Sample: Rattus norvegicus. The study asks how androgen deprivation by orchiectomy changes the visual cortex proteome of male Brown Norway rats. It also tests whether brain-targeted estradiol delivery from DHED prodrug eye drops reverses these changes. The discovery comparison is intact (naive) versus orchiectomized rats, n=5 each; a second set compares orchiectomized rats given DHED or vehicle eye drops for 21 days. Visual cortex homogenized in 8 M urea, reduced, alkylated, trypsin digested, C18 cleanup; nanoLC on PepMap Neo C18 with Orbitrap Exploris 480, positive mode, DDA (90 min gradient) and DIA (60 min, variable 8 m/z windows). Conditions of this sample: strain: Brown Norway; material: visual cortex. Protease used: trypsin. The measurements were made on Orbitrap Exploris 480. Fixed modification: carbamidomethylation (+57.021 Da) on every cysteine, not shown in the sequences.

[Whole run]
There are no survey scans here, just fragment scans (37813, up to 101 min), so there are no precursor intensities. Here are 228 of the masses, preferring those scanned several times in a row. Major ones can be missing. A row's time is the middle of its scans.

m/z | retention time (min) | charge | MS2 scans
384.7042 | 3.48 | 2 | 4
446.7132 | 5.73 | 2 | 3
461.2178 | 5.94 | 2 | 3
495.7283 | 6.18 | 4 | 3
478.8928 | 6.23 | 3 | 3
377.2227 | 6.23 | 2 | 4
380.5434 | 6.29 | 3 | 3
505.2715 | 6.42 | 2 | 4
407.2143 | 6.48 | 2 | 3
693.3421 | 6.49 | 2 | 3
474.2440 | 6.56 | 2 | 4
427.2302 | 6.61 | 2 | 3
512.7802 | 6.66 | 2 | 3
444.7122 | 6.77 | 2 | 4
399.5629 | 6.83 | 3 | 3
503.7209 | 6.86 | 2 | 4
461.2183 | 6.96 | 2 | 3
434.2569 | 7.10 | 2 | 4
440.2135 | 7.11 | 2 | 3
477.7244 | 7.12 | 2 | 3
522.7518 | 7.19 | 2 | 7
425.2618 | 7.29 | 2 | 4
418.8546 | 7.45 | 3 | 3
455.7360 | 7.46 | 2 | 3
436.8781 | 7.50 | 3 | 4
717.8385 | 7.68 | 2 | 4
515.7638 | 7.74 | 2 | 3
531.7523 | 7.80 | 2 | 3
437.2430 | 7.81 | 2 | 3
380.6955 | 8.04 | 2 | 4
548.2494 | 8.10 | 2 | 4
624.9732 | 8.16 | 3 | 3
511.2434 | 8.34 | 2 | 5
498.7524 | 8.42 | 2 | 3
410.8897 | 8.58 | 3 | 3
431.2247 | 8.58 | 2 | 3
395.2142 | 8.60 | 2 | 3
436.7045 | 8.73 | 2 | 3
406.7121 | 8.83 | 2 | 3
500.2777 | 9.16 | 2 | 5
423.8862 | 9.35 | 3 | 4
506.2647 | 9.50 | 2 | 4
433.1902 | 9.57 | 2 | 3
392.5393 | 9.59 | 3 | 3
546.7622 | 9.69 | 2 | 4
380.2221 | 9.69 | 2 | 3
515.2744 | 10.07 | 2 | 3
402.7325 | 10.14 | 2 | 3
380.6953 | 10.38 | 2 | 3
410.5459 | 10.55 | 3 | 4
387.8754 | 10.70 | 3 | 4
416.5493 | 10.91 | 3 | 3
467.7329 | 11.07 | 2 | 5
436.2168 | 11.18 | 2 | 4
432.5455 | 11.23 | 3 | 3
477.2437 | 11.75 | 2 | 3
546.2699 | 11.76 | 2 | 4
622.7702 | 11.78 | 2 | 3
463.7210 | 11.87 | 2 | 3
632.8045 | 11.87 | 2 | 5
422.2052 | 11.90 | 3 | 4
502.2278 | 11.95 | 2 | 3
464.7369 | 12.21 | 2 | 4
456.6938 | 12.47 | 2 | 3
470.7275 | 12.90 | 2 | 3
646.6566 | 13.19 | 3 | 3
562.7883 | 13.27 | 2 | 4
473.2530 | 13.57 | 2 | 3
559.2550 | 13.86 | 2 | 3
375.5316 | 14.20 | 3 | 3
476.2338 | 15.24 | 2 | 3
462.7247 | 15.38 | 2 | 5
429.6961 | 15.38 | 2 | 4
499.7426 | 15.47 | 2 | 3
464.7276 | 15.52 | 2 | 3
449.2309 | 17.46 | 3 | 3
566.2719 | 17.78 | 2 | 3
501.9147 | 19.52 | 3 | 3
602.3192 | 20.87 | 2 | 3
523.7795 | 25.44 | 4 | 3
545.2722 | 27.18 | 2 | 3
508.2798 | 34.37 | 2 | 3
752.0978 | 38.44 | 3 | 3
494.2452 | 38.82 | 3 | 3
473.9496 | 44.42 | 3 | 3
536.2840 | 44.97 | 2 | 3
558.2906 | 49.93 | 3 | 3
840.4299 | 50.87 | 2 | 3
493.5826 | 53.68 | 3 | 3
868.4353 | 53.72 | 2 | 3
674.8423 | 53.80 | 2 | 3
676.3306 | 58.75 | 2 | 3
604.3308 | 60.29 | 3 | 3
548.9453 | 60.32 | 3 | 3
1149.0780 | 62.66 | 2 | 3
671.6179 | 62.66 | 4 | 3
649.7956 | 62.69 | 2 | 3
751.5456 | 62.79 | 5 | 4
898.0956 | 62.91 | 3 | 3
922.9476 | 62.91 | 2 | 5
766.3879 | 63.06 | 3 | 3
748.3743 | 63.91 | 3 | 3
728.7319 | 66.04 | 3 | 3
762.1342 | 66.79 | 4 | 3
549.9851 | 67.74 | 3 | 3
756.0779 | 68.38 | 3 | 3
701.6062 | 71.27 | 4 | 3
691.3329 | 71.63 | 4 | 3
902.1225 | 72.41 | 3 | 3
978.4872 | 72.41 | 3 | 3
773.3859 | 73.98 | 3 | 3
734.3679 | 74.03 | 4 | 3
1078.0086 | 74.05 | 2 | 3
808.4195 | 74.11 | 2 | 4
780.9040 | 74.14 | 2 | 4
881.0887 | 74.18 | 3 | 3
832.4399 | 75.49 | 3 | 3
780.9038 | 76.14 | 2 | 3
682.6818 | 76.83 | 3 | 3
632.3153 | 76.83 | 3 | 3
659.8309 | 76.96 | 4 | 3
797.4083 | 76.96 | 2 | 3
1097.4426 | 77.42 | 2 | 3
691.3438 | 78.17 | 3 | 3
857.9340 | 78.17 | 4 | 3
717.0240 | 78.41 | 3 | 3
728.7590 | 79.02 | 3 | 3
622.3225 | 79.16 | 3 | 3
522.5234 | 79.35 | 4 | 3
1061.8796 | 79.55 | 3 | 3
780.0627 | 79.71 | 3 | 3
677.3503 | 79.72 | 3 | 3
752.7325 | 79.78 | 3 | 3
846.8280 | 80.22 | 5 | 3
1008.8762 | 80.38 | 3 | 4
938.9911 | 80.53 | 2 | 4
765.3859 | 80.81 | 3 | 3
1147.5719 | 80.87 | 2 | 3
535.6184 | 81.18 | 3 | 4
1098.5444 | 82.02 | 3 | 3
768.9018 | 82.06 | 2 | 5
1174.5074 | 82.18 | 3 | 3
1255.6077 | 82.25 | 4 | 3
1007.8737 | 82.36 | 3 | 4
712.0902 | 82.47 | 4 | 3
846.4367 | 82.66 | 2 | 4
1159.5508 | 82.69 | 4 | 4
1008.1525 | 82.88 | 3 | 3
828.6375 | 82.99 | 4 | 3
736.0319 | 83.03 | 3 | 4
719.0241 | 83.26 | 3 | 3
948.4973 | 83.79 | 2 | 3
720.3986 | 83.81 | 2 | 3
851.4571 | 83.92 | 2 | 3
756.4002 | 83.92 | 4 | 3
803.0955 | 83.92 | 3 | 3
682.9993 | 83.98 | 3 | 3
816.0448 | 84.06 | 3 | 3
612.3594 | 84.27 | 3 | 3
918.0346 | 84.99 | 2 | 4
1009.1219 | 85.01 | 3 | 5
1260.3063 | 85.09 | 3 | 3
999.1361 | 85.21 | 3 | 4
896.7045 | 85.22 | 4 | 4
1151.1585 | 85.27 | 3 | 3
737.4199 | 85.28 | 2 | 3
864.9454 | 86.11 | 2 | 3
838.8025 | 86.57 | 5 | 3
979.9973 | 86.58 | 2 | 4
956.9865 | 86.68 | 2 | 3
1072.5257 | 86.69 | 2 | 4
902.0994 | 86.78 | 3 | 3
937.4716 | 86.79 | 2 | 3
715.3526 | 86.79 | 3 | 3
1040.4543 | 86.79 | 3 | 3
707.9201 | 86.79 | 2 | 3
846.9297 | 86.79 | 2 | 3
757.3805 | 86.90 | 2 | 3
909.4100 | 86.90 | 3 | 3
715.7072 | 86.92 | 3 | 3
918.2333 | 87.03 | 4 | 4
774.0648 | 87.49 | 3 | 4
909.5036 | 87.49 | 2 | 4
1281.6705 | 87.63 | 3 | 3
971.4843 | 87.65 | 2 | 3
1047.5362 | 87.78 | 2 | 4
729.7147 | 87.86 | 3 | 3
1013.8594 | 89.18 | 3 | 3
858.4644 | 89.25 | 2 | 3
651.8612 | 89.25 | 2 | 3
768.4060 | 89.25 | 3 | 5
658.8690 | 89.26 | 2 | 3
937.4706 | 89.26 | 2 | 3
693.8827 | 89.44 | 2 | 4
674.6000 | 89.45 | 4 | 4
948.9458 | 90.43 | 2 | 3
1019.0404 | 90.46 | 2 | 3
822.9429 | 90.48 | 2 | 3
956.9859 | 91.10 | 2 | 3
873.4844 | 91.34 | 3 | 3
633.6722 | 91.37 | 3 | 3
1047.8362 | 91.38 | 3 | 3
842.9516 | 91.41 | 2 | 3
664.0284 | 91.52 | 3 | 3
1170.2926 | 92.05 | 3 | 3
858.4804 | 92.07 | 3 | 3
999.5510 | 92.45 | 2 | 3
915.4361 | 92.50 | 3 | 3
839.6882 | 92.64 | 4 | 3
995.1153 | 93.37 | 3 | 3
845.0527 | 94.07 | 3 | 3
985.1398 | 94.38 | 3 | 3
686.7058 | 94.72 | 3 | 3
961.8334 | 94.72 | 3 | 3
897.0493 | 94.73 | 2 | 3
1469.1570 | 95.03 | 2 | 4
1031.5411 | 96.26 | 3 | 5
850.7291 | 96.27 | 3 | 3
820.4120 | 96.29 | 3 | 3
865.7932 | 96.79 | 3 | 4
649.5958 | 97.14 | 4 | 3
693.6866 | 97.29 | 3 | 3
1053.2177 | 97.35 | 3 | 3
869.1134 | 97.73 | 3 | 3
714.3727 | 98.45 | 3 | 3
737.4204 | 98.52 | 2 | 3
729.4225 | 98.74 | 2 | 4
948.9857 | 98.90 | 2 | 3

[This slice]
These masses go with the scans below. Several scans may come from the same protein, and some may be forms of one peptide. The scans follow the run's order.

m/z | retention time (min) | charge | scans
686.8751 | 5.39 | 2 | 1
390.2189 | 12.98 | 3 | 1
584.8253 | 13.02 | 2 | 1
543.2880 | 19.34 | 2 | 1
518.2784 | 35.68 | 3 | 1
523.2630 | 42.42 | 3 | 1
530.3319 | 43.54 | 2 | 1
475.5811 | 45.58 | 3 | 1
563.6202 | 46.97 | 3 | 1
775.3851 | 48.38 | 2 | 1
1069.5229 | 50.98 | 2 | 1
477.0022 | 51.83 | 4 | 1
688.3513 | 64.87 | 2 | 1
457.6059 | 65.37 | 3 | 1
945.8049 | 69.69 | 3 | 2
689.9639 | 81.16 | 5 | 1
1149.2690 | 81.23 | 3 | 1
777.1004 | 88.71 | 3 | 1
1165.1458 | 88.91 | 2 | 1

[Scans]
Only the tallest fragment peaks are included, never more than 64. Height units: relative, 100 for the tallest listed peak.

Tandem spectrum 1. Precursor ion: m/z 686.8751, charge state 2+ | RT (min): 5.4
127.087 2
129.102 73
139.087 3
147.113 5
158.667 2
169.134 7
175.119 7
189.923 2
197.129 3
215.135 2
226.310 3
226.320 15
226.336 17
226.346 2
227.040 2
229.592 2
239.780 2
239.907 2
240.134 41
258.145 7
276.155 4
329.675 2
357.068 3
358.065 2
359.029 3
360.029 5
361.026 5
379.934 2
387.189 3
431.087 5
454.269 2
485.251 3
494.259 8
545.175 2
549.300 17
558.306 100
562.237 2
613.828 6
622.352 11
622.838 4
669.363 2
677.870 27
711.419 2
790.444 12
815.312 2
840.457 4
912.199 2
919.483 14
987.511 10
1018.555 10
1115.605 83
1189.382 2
Rank 1: EKPVETRKEEK [99%]
Source protein: Tropomodulin-2 (Tmod2, P70566)
Peak identities: 129.102 y1-18, 147.113 y1, 169.134 internal-PV-28, 197.129 internal-PV, 240.134 b2-18, 258.145 b2, 276.155 y2, 387.189 y3-18, 454.269 b4, 549.300 b9(2+), 558.306 y9(2+), 613.828 b10(2+), 622.352 y10(2+), 677.870 parent-18(2+), 711.419 internal-PVETRK, 790.444 y6, 840.457 b7, 919.483 y7, 1018.555 y8, 1115.605 y9

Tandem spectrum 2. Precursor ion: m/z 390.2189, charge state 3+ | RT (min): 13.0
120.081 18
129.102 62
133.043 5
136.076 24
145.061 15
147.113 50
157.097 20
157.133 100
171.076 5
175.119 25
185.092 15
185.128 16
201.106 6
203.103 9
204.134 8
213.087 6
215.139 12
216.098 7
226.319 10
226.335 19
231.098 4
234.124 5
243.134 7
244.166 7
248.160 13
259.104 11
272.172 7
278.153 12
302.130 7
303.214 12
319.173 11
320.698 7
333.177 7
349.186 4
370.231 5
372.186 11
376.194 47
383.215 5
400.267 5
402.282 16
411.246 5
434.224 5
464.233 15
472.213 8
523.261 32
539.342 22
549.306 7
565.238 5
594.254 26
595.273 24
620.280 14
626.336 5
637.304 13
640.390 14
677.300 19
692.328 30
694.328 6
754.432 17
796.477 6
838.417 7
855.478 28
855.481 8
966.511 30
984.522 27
Rank 1: ALETNTHVRK [99%]
Source protein: Tropomodulin-2 (Tmod2, P70566)
Peak identities: 129.102 y1-18, 147.113 y1, 157.133 a2, 185.128 b2, 303.214 y2, 320.698 y5(2+), 402.282 y3, 539.342 y4, 549.306 y9(2+), 640.390 y5, 754.432 y6, 855.478 y7, 966.511 y8-18, 984.522 y8
Likely also present: SGNFGGSR, charge 2, m/z 391.18; its peaks: 145.061 b2, 175.119 y1, 259.104 b3, 319.173 y3, 376.194 y4, 523.261 y5, 637.304 y6, 694.328 y7

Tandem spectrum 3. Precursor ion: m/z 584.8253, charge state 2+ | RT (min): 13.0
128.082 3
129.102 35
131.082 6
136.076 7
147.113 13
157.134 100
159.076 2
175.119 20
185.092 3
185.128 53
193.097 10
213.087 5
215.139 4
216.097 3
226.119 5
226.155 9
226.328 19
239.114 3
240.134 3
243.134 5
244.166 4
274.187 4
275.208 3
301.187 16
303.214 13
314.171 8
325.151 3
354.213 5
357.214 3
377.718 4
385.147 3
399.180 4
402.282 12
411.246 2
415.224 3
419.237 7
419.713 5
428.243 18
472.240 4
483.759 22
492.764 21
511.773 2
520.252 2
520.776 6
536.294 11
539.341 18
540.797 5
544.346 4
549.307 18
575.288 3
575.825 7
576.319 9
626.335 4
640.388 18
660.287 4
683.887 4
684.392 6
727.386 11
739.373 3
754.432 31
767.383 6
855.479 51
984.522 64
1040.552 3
Same neutral mass as scan 2, at another charge and at about the same time. Recurring here: that scan's y2, y3, y4, y5, y6, y7, y8 and y9(2+).
Rank 1: ALETNTHVRK [99%]
Source protein: Tropomodulin-2 (Tmod2, P70566)
Peak identities: 129.102 y1-18, 147.113 y1, 157.134 a2, 185.128 b2, 215.139 internal-LE-28, 216.097 internal-TN, 239.114 internal-TH, 243.134 internal-LE, 303.214 y2, 314.171 b3, 377.718 y6(2+), 402.282 y3, 419.237 y7-18(2+), 428.243 y7(2+), 483.759 y8-18(2+), 492.764 y8(2+), 511.773 b9(2+), 539.341 y4, 540.797 y9-17(2+), 549.307 y9(2+), 575.825 parent-18(2+), 640.388 y5, 754.432 y6, 855.479 y7, 984.522 y8

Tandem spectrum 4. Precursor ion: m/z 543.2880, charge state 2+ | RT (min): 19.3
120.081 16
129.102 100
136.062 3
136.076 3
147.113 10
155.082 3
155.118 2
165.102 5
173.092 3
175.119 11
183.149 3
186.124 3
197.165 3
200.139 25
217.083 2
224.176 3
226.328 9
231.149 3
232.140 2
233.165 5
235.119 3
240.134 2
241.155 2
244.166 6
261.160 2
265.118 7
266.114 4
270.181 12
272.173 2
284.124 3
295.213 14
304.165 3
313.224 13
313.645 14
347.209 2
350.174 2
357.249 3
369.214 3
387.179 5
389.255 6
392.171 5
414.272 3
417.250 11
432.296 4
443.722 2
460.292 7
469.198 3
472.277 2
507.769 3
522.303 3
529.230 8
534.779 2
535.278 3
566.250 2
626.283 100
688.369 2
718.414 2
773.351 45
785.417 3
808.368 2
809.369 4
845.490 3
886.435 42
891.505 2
Rank 1: AKLFPHCGR [99%]
Source protein: V-type proton ATPase subunit (Atp6v0d1, Q5M7T6)
Peak identities: 120.081 immonium F, 175.119 y1, 200.139 b2, 232.140 y2, 233.165 internal-LF-28, 235.119 internal-PH, 261.160 internal-LF, 265.118 y4(2+), 295.213 b3-18, 313.224 b3, 313.645 y5(2+), 387.179 y6(2+), 389.255 internal-KLF, 392.171 y3, 432.296 a4, 443.722 y7(2+), 460.292 b4, 507.769 y8(2+), 529.230 y4, 534.779 parent-17(2+), 535.278 parent-17(2+) iso1, 626.283 y5, 773.351 y6, 886.435 y7

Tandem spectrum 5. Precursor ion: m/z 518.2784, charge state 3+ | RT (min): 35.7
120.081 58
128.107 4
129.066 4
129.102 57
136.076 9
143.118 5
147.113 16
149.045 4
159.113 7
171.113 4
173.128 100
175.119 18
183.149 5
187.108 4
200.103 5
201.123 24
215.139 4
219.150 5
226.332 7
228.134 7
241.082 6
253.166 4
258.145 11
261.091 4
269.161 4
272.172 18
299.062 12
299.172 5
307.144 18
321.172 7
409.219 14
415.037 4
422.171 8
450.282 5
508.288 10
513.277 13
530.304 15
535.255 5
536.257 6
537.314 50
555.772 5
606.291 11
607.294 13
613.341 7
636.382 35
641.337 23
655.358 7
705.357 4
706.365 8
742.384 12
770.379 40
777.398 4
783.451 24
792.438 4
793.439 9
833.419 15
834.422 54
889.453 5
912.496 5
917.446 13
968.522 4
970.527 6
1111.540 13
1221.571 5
Rank 1: LRENQEFVSFRK [99%]
Source protein: Glioblastoma amplified sequence (Nipsnap2, Q5RK08)
Peak identities: 120.081 immonium F, 129.102 y1-18, 147.113 y1, 253.166 b2-17, 269.161 y4(2+), 321.172 b5(2+), 450.282 y3, 513.277 b4, 537.314 y4, 613.341 a5, 636.382 y5, 641.337 b5, 742.384 a6, 770.379 b6, 783.451 y6, 889.453 a7, 912.496 y7, 917.446 b7

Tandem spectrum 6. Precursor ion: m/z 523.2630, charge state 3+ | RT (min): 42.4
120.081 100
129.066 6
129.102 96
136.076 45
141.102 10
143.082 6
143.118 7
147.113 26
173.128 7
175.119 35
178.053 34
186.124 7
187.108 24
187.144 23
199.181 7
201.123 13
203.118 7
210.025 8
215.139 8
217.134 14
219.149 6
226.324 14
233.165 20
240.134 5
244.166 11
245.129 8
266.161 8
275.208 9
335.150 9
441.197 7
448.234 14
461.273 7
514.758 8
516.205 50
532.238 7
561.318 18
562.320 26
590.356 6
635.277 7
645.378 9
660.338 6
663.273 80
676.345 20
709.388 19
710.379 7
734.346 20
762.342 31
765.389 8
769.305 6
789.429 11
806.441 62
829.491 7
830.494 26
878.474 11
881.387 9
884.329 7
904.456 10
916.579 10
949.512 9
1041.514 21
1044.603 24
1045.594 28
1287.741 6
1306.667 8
Rank 1: DREDFVPFTGEKK [99%]
Source protein: Tropomodulin-2 (Tmod2, P70566)
Peak identities: 120.081 immonium F, 129.102 y1-18, 147.113 y1, 275.208 y2, 461.273 y4, 516.205 b4, 532.238 internal-PFTGE, 562.320 y5, 635.277 a5, 660.338 internal-PFTGEK, 663.273 b5, 709.388 y6, 734.346 a6, 762.342 b6, 806.441 y7

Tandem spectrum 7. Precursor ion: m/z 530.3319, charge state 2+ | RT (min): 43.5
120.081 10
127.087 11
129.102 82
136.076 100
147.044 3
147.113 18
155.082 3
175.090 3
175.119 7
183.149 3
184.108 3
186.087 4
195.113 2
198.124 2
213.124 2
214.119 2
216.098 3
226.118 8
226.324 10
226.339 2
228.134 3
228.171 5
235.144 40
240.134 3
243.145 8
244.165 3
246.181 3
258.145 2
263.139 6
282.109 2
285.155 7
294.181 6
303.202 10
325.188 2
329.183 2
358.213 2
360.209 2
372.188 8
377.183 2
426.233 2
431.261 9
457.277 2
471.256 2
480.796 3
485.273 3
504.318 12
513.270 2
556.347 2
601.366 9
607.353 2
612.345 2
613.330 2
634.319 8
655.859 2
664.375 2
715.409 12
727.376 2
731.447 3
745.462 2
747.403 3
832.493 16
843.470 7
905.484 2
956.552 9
Rank 1: VKTNLPIFK [99%]
Source protein: Sorting nexin-3 (Snx3, Q5U211)
Peak identities: 120.081 immonium F, 129.102 y1-18, 147.113 y1, 228.171 b2, 294.181 y2, 426.233 b4-17, 457.277 b8(2+), 480.796 y8(2+), 504.318 y4, 556.347 b5, 731.447 y6, 832.493 y7
Likely also present: YVNKEIQNAVQGVK, charge 3, m/z 530.63; its peaks: 246.181 y2, 263.139 b2, 303.202 y3, 377.183 b3, 431.261 y4, 601.366 y6, 634.319 b5, 715.409 y7, 747.403 b6, 843.470 y8, 956.552 y9

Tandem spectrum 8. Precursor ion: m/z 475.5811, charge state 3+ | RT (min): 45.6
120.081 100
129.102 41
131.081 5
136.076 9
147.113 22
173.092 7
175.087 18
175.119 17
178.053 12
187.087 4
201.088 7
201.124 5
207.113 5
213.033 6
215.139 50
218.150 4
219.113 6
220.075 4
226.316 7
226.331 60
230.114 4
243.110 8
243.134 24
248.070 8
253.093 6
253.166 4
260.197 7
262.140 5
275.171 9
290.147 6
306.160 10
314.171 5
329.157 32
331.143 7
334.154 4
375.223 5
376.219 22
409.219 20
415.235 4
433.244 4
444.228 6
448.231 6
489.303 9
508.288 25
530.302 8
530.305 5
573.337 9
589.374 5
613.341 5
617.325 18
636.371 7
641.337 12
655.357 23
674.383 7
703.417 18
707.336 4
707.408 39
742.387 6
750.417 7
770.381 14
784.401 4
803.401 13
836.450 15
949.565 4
Compared with scan 5, this peptide measures about 128.09 Da lighter. The peaks in common include scan 5's b5 and b6. Shifted by that mass: scan 5's y4 to 409.219 (y3 here), y5 to 508.288 (y4 here), y6 to 655.357 (y5 here), y7 to 784.401 (y6 here).
Rank 1: LRENQEFVSFR [99%]
Source protein: Glioblastoma amplified sequence (Nipsnap2, Q5RK08)
Peak identities: 120.081 immonium F, 175.119 y1, 253.166 b2-17, 409.219 y3, 508.288 y4, 613.341 a5, 641.337 b5, 655.357 y5, 742.387 a6, 770.381 b6, 784.401 y6
Likely also present: LEAFLTQK, charge 2, m/z 475.27; its peaks: 147.113 y1, 243.134 b2, 275.171 y2, 314.171 b3, 376.219 y3, 489.303 y4, 636.371 y5, 707.408 y6, 836.450 y7

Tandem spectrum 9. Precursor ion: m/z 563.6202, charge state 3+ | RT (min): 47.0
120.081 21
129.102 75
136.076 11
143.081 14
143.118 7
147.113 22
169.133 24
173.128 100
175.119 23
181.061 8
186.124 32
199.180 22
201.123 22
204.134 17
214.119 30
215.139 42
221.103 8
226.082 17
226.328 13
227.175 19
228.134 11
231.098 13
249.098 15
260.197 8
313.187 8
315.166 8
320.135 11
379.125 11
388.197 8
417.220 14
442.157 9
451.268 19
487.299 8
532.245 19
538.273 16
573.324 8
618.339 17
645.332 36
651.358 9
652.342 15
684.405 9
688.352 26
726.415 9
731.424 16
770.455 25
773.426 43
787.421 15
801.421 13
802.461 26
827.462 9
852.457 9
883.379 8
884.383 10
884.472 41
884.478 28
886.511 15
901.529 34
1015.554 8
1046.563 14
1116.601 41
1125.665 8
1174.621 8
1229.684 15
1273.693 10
Rank 1: ENDTLTEIKIDNQR [99%]
Source protein: Tropomodulin-2 (Tmod2, P70566)
Peak identities: 175.119 y1, 226.082 b2-18, 417.220 y3, 442.157 b4-18, 532.245 y4, 645.332 y5, 773.426 y6, 886.511 y7, 1015.554 y8, 1116.601 y9, 1229.684 y10
Likely also present: EIPVDSPELK, charge 2, m/z 563.80; its peaks: 147.113 y1, 260.197 y2, 573.324 y5, 688.352 y6, 787.421 y7, 884.472 y8

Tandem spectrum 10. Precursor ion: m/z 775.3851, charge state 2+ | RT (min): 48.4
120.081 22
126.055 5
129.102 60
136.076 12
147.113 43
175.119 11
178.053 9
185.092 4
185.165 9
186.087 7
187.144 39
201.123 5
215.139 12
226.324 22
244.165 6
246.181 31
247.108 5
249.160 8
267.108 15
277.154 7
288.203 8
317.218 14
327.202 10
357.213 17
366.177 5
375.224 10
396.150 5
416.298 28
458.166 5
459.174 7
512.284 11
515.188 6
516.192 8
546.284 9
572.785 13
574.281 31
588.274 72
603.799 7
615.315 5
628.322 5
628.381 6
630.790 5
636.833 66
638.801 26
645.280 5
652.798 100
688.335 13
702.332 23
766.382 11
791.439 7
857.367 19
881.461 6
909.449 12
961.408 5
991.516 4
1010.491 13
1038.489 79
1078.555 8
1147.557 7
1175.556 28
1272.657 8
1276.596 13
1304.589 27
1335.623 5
Rank 1: TLEDRFFEHEVK [99%]
Source protein: V-type proton ATPase subunit (Atp6v0d1, Q5M7T6)
Peak identities: 120.081 immonium F, 129.102 y1-18, 147.113 y1, 187.144 a2, 215.139 b2, 246.181 y2, 267.108 internal-EH, 357.213 y3-18, 366.177 internal-HEV, 375.224 y3, 396.150 internal-EHE, 512.284 y4, 546.284 y8(2+), 588.274 b9(2+), 603.799 y9(2+), 615.315 b5, 652.798 b10(2+), 702.332 b11(2+), 766.382 parent-18(2+), 909.449 b7, 1010.491 a8, 1038.489 b8, 1147.557 a9, 1175.556 b9, 1276.596 a10, 1304.589 b10, 1335.623 y10

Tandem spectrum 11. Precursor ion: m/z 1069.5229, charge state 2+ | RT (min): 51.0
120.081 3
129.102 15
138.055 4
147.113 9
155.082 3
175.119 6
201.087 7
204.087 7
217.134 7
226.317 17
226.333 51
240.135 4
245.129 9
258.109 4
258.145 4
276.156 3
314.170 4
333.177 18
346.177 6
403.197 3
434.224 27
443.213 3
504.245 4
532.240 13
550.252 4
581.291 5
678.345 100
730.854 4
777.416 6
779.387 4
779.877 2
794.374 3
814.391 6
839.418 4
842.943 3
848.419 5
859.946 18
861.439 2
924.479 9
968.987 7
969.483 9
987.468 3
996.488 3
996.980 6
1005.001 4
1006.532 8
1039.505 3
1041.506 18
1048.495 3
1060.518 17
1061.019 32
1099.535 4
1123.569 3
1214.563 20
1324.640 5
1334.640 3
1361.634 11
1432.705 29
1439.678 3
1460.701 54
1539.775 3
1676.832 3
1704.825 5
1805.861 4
Rank 1: EALEQKDREDFVPFTGEK [99%]
Source protein: Tropomodulin-2 (Tmod2, P70566)
Peak identities: 120.081 immonium F, 129.102 y1-18, 147.113 y1, 201.087 b2, 217.134 internal-PF-28, 245.129 internal-PF, 258.109 internal-EQ, 258.145 y2-18, 276.156 y2, 314.170 b3, 333.177 y3, 346.177 internal-PFT, 403.197 internal-PFTG, 434.224 y4, 443.213 b4, 532.240 internal-PFTGE, 581.291 y5, 678.345 y6, 730.854 b12(2+), 777.416 y7, 779.387 b13(2+), 814.391 b7, 839.418 y14-18(2+), 848.419 y14(2+), 924.479 y8, 969.483 y16(2+), 987.468 b17-18(2+), 1005.001 y17(2+), 1039.505 y9, 1060.518 parent-18(2+), 1061.019 parent-17(2+), 1099.535 b9, 1214.563 b10, 1324.640 y11, 1361.634 b11, 1432.705 a12, 1439.678 y12, 1460.701 b12, 1676.832 a14, 1704.825 b14, 1805.861 b15

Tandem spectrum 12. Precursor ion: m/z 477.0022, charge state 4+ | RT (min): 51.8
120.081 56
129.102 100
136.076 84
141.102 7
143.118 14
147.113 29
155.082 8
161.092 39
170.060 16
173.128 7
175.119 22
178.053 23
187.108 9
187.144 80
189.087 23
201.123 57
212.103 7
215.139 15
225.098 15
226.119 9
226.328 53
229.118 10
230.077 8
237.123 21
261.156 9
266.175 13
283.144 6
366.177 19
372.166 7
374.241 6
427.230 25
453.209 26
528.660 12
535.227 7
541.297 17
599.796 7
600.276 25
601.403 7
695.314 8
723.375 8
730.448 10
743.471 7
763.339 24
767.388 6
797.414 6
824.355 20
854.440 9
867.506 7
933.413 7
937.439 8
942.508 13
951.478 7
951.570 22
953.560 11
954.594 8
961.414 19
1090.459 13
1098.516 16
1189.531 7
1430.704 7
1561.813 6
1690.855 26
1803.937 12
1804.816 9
Against scan 10, the neutral mass is about 355.22 Da heavier. Recurring here: scan 10's b2 and y1. Moved by the same mass: that scan's y2 to 601.403 (y5 here), y3 to 730.448 (y6 here), y4 to 867.506 (y7 here), y10 to 1690.855 (y13 here).
Rank 1: TLEDRFFEHEVKLNK [99%]
Source protein: V-type proton ATPase subunit (Atp6v0d1, Q5M7T6)
Peak identities: 120.081 immonium F, 129.102 y1-18, 147.113 y1, 187.144 a2, 215.139 b2, 261.156 y2, 366.177 internal-HEV, 374.241 y3, 601.403 y5, 730.448 y6, 867.506 y7, 1561.813 y12, 1690.855 y13, 1803.937 y14

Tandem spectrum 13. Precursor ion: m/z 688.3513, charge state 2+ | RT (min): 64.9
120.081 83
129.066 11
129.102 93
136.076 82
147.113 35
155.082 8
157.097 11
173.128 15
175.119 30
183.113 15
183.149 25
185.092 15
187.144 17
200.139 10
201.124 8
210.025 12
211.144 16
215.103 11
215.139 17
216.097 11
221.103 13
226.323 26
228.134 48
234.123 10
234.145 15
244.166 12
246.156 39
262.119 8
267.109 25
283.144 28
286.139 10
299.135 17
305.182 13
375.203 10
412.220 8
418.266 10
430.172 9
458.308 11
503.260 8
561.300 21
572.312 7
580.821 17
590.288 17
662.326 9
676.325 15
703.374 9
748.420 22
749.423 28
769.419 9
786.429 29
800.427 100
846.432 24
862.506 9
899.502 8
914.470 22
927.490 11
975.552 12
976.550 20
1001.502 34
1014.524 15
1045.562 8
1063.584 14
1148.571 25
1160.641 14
Rank 1: INFSNPLSAADAR [99%]
Source protein: Calcipressin-1 (Rcan1, Q6IN33)
Peak identities: 120.081 immonium F, 175.119 y1, 200.139 a2, 228.134 b2, 246.156 y2, 299.135 internal-SNP, 375.203 b3, 412.220 internal-SNPL, 503.260 y5, 590.288 y6, 703.374 y7, 800.427 y8, 914.470 y9, 1001.502 y10, 1148.571 y11

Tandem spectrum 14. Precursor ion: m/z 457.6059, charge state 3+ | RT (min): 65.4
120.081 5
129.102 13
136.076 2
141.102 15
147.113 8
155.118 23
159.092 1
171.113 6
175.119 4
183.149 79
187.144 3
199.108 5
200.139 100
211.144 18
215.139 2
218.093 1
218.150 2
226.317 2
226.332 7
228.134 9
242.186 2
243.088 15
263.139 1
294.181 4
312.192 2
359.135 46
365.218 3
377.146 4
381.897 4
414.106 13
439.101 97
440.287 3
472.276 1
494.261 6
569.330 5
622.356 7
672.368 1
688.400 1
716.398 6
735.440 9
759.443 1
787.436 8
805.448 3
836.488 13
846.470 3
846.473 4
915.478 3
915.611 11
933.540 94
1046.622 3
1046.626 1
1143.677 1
Rank 1: NIPIPTLKEFAK [99%]
Source protein: Tropomodulin-2 (Tmod2, P70566)
Peak identities: 120.081 immonium F, 129.102 y1-18, 147.113 y1, 200.139 a2, 218.150 y2, 228.134 b2, 294.181 internal-IPT-18, 312.192 internal-IPT, 365.218 y3, 381.897 y10(3+), 440.287 internal-PTLK, 472.276 internal-TLKE, 494.261 y4, 569.330 internal-PTLKE, 622.356 y5, 716.398 internal-PTLKEF, 735.440 y6, 836.488 y7, 933.540 y8, 1046.626 y9, 1143.677 y10

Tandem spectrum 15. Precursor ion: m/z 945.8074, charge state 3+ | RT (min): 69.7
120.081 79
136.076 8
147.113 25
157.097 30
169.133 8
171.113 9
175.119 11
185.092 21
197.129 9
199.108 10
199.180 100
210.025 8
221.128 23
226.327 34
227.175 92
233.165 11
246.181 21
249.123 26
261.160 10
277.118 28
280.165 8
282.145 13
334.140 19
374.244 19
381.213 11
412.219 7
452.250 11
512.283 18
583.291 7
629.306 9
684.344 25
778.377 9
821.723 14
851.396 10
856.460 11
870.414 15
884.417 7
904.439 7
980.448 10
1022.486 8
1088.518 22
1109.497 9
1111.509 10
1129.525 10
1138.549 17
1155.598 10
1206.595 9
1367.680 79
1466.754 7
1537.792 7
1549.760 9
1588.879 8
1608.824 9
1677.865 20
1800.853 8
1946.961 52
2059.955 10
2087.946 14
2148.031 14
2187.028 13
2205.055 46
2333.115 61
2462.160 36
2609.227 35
Against scan 10, this peptide measures about 1285.64 Da heavier. The peaks in common include that scan's y1, y2 and y4.
Rank 1: LLFEGAGSNPGDKTLEDRFFEHEVK [99%]
Source protein: V-type proton ATPase subunit (Atp6v0d1, Q5M7T6)
Peak identities: 120.081 immonium F, 147.113 y1, 199.180 a2, 227.175 b2, 233.165 internal-LF-28, 246.181 y2, 249.123 internal-FE-28, 261.160 internal-LF, 277.118 internal-FE, 334.140 internal-FEG, 374.244 b3, 512.283 y4, 870.414 y23(3+), 1022.486 y17-17(2+), 1138.549 y20(2+), 1206.595 y9, 1549.760 y12, 1677.865 y13, 1946.961 y16, 2148.031 y18, 2187.028 y19-18, 2205.055 y19, 2333.115 y21, 2462.160 y22, 2609.227 y23

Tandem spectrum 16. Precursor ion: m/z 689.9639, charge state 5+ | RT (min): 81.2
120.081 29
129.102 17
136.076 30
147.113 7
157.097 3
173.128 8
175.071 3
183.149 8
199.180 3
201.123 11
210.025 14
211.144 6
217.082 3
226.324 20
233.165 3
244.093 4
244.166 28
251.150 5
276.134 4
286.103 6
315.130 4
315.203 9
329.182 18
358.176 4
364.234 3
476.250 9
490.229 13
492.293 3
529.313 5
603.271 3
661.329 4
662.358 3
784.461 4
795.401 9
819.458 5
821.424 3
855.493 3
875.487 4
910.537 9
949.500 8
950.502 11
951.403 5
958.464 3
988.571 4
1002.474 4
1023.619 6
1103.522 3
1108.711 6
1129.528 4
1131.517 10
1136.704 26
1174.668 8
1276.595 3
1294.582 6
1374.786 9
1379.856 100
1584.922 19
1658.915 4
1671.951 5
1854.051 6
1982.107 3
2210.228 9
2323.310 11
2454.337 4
Rank 1: LHLQSTDYGNFLANEASPLTVSVIDDKLKEK [90%]
Source protein: V-type proton ATPase subunit (Atp6v0d1, Q5M7T6)
Peak identities: 120.081 immonium F, 129.102 y1-18, 136.076 immonium Y, 147.113 y1, 251.150 b2, 315.130 internal-ANE, 329.182 internal-LQS, 364.234 b3, 492.293 b4, 662.358 b6-18, 795.401 b7, 875.487 y7, 958.464 b8, 988.571 y8, 1129.528 b10, 1174.668 y10, 1276.595 b11, 1374.786 y12, 1584.922 y14, 1671.951 y15

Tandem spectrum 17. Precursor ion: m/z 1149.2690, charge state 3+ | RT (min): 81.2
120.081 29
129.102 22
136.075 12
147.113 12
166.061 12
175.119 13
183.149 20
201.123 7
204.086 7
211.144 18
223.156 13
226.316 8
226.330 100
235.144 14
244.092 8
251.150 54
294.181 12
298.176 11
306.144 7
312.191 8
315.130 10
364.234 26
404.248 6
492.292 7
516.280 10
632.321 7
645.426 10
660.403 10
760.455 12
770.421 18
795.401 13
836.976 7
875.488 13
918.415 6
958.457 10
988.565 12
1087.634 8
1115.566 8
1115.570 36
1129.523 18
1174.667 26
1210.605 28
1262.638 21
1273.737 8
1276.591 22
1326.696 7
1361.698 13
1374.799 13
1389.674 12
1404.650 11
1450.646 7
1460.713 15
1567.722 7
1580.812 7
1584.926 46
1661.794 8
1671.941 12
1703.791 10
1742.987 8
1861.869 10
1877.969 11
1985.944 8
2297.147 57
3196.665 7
Same neutral mass as scan 16, in a different charge state and at about the same time. Shared peaks include that scan's b11, y1, y7, y8, y10, y12, y14 and y15.
Rank 1: LHLQSTDYGNFLANEASPLTVSVIDDKLKEK [99%]
Source protein: V-type proton ATPase subunit (Atp6v0d1, Q5M7T6)
Peak identities: 120.081 immonium F, 129.102 y1-18, 136.075 immonium Y, 147.113 y1, 183.149 internal-PL-28, 201.123 internal-TV, 211.144 internal-PL, 223.156 a2, 244.092 internal-NE, 251.150 b2, 294.181 internal-PLT-18, 298.176 internal-SPL, 312.191 internal-PLT, 315.130 internal-ANE, 364.234 b3, 404.248 y3, 492.292 b4, 645.426 y5, 760.455 y6, 795.401 b7, 875.488 y7, 958.457 b8, 988.565 y8, 1087.634 y9, 1129.523 b10, 1174.667 y10, 1273.737 y11, 1276.591 b11, 1374.799 y12, 1389.674 b12, 1460.713 b13, 1584.926 y14, 1671.941 y15, 1703.791 b15, 1742.987 y16, 1861.869 b17

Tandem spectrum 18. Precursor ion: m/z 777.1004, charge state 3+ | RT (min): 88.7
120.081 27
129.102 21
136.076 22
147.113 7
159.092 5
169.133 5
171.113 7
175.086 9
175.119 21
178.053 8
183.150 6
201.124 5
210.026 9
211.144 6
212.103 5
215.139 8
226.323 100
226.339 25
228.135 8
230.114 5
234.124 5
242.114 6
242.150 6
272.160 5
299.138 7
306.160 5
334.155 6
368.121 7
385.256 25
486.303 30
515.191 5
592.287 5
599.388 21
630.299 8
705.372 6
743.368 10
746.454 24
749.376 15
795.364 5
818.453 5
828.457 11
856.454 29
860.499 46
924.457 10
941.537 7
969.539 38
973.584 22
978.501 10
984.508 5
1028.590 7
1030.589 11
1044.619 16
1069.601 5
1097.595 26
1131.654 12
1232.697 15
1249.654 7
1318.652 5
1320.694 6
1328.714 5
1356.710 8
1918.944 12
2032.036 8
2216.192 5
Rank 1: IGTADRELIQTSALNFLTPLR [99%]
Source protein: Endophilin-B1 (Sh3glb1, Q6AYE2)
Peak identities: 120.081 immonium F, 171.113 b2, 175.119 y1, 183.150 internal-PL-28, 211.144 internal-PL, 212.103 internal-QT-18, 215.139 internal-LT, 228.135 internal-LN, 230.114 internal-QT, 242.150 internal-IQ, 272.160 b3, 385.256 y3, 486.303 y4, 599.388 y5, 743.368 b7, 746.454 y6, 828.457 a8, 856.454 b8, 860.499 y7, 941.537 a9, 969.539 b9, 973.584 y8, 1044.619 y9, 1069.601 a10, 1097.595 b10, 1131.654 y10, 1232.697 y11, 1328.714 a13, 1356.710 b13, 2216.192 y20

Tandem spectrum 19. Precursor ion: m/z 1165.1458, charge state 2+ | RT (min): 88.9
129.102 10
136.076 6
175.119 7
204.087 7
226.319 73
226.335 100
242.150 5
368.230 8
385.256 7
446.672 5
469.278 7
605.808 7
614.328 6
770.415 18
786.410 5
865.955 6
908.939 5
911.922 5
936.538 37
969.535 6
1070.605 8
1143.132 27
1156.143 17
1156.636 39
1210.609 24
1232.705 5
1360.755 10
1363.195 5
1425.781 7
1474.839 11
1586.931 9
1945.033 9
The same neutral mass as scan 18, in a different charge state and at about the same time. Recurring here: scan 18's b9, y1, y3 and y11.
Rank 1: IGTADRELIQTSALNFLTPLR [90%]
Source protein: Endophilin-B1 (Sh3glb1, Q6AYE2)
Peak identities: 175.119 y1, 368.230 y3-17, 385.256 y3, 469.278 y4-17, 614.328 b6, 865.955 b16(2+), 936.538 y16(2+), 969.535 b9, 1156.143 parent-18(2+), 1156.636 parent-17(2+), 1232.705 y11, 1360.755 y12, 1586.931 y14, 1945.033 b18

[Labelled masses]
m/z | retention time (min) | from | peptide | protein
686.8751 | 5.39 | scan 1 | EKPVETRKEEK | Tmod2
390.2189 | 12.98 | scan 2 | ALETNTHVRK | Tmod2
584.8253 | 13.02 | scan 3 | ALETNTHVRK | Tmod2
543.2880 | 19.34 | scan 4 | AKLFPHCGR | Atp6v0d1
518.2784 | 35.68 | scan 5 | LRENQEFVSFRK | Nipsnap2
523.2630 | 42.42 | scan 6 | DREDFVPFTGEKK | Tmod2
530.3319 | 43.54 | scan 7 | VKTNLPIFK | Snx3
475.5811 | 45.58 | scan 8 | LRENQEFVSFR | Nipsnap2
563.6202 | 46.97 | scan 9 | ENDTLTEIKIDNQR | Tmod2
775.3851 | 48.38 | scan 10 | TLEDRFFEHEVK | Atp6v0d1
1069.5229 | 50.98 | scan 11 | EALEQKDREDFVPFTGEK | Tmod2
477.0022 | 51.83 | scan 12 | TLEDRFFEHEVKLNK | Atp6v0d1
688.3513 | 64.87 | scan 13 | INFSNPLSAADAR | Rcan1
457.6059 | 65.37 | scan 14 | NIPIPTLKEFAK | Tmod2
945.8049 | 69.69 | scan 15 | LLFEGAGSNPGDKTLEDRFFEHEVK | Atp6v0d1
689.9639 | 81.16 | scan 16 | LHLQSTDYGNFLANEASPLTVSVIDDKLKEK | Atp6v0d1
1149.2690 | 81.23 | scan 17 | LHLQSTDYGNFLANEASPLTVSVIDDKLKEK | Atp6v0d1
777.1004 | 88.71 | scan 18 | IGTADRELIQTSALNFLTPLR | Sh3glb1
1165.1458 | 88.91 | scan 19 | IGTADRELIQTSALNFLTPLR | Sh3glb1

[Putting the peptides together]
- Scans 1, 2, 3, 6, 9, 11 and 14: 6 peptides of Tropomodulin-2 (Tmod2, P70566). These scans cover residues 76-94, 102-112, 209-230 and 280-293 of its 351 residues.
- Scans 4, 10, 12, 15, 16 and 17: 5 peptides of V-type proton ATPase subunit (Atp6v0d1, Q5M7T6). These scans cover residues 47-77, 238-246 and 276-303 of its 351 residues.
- Scans 5 and 8: 2 peptides of Glioblastoma amplified sequence (Nipsnap2, Q5RK08). These scans cover residues 139-150 of its 281 residues.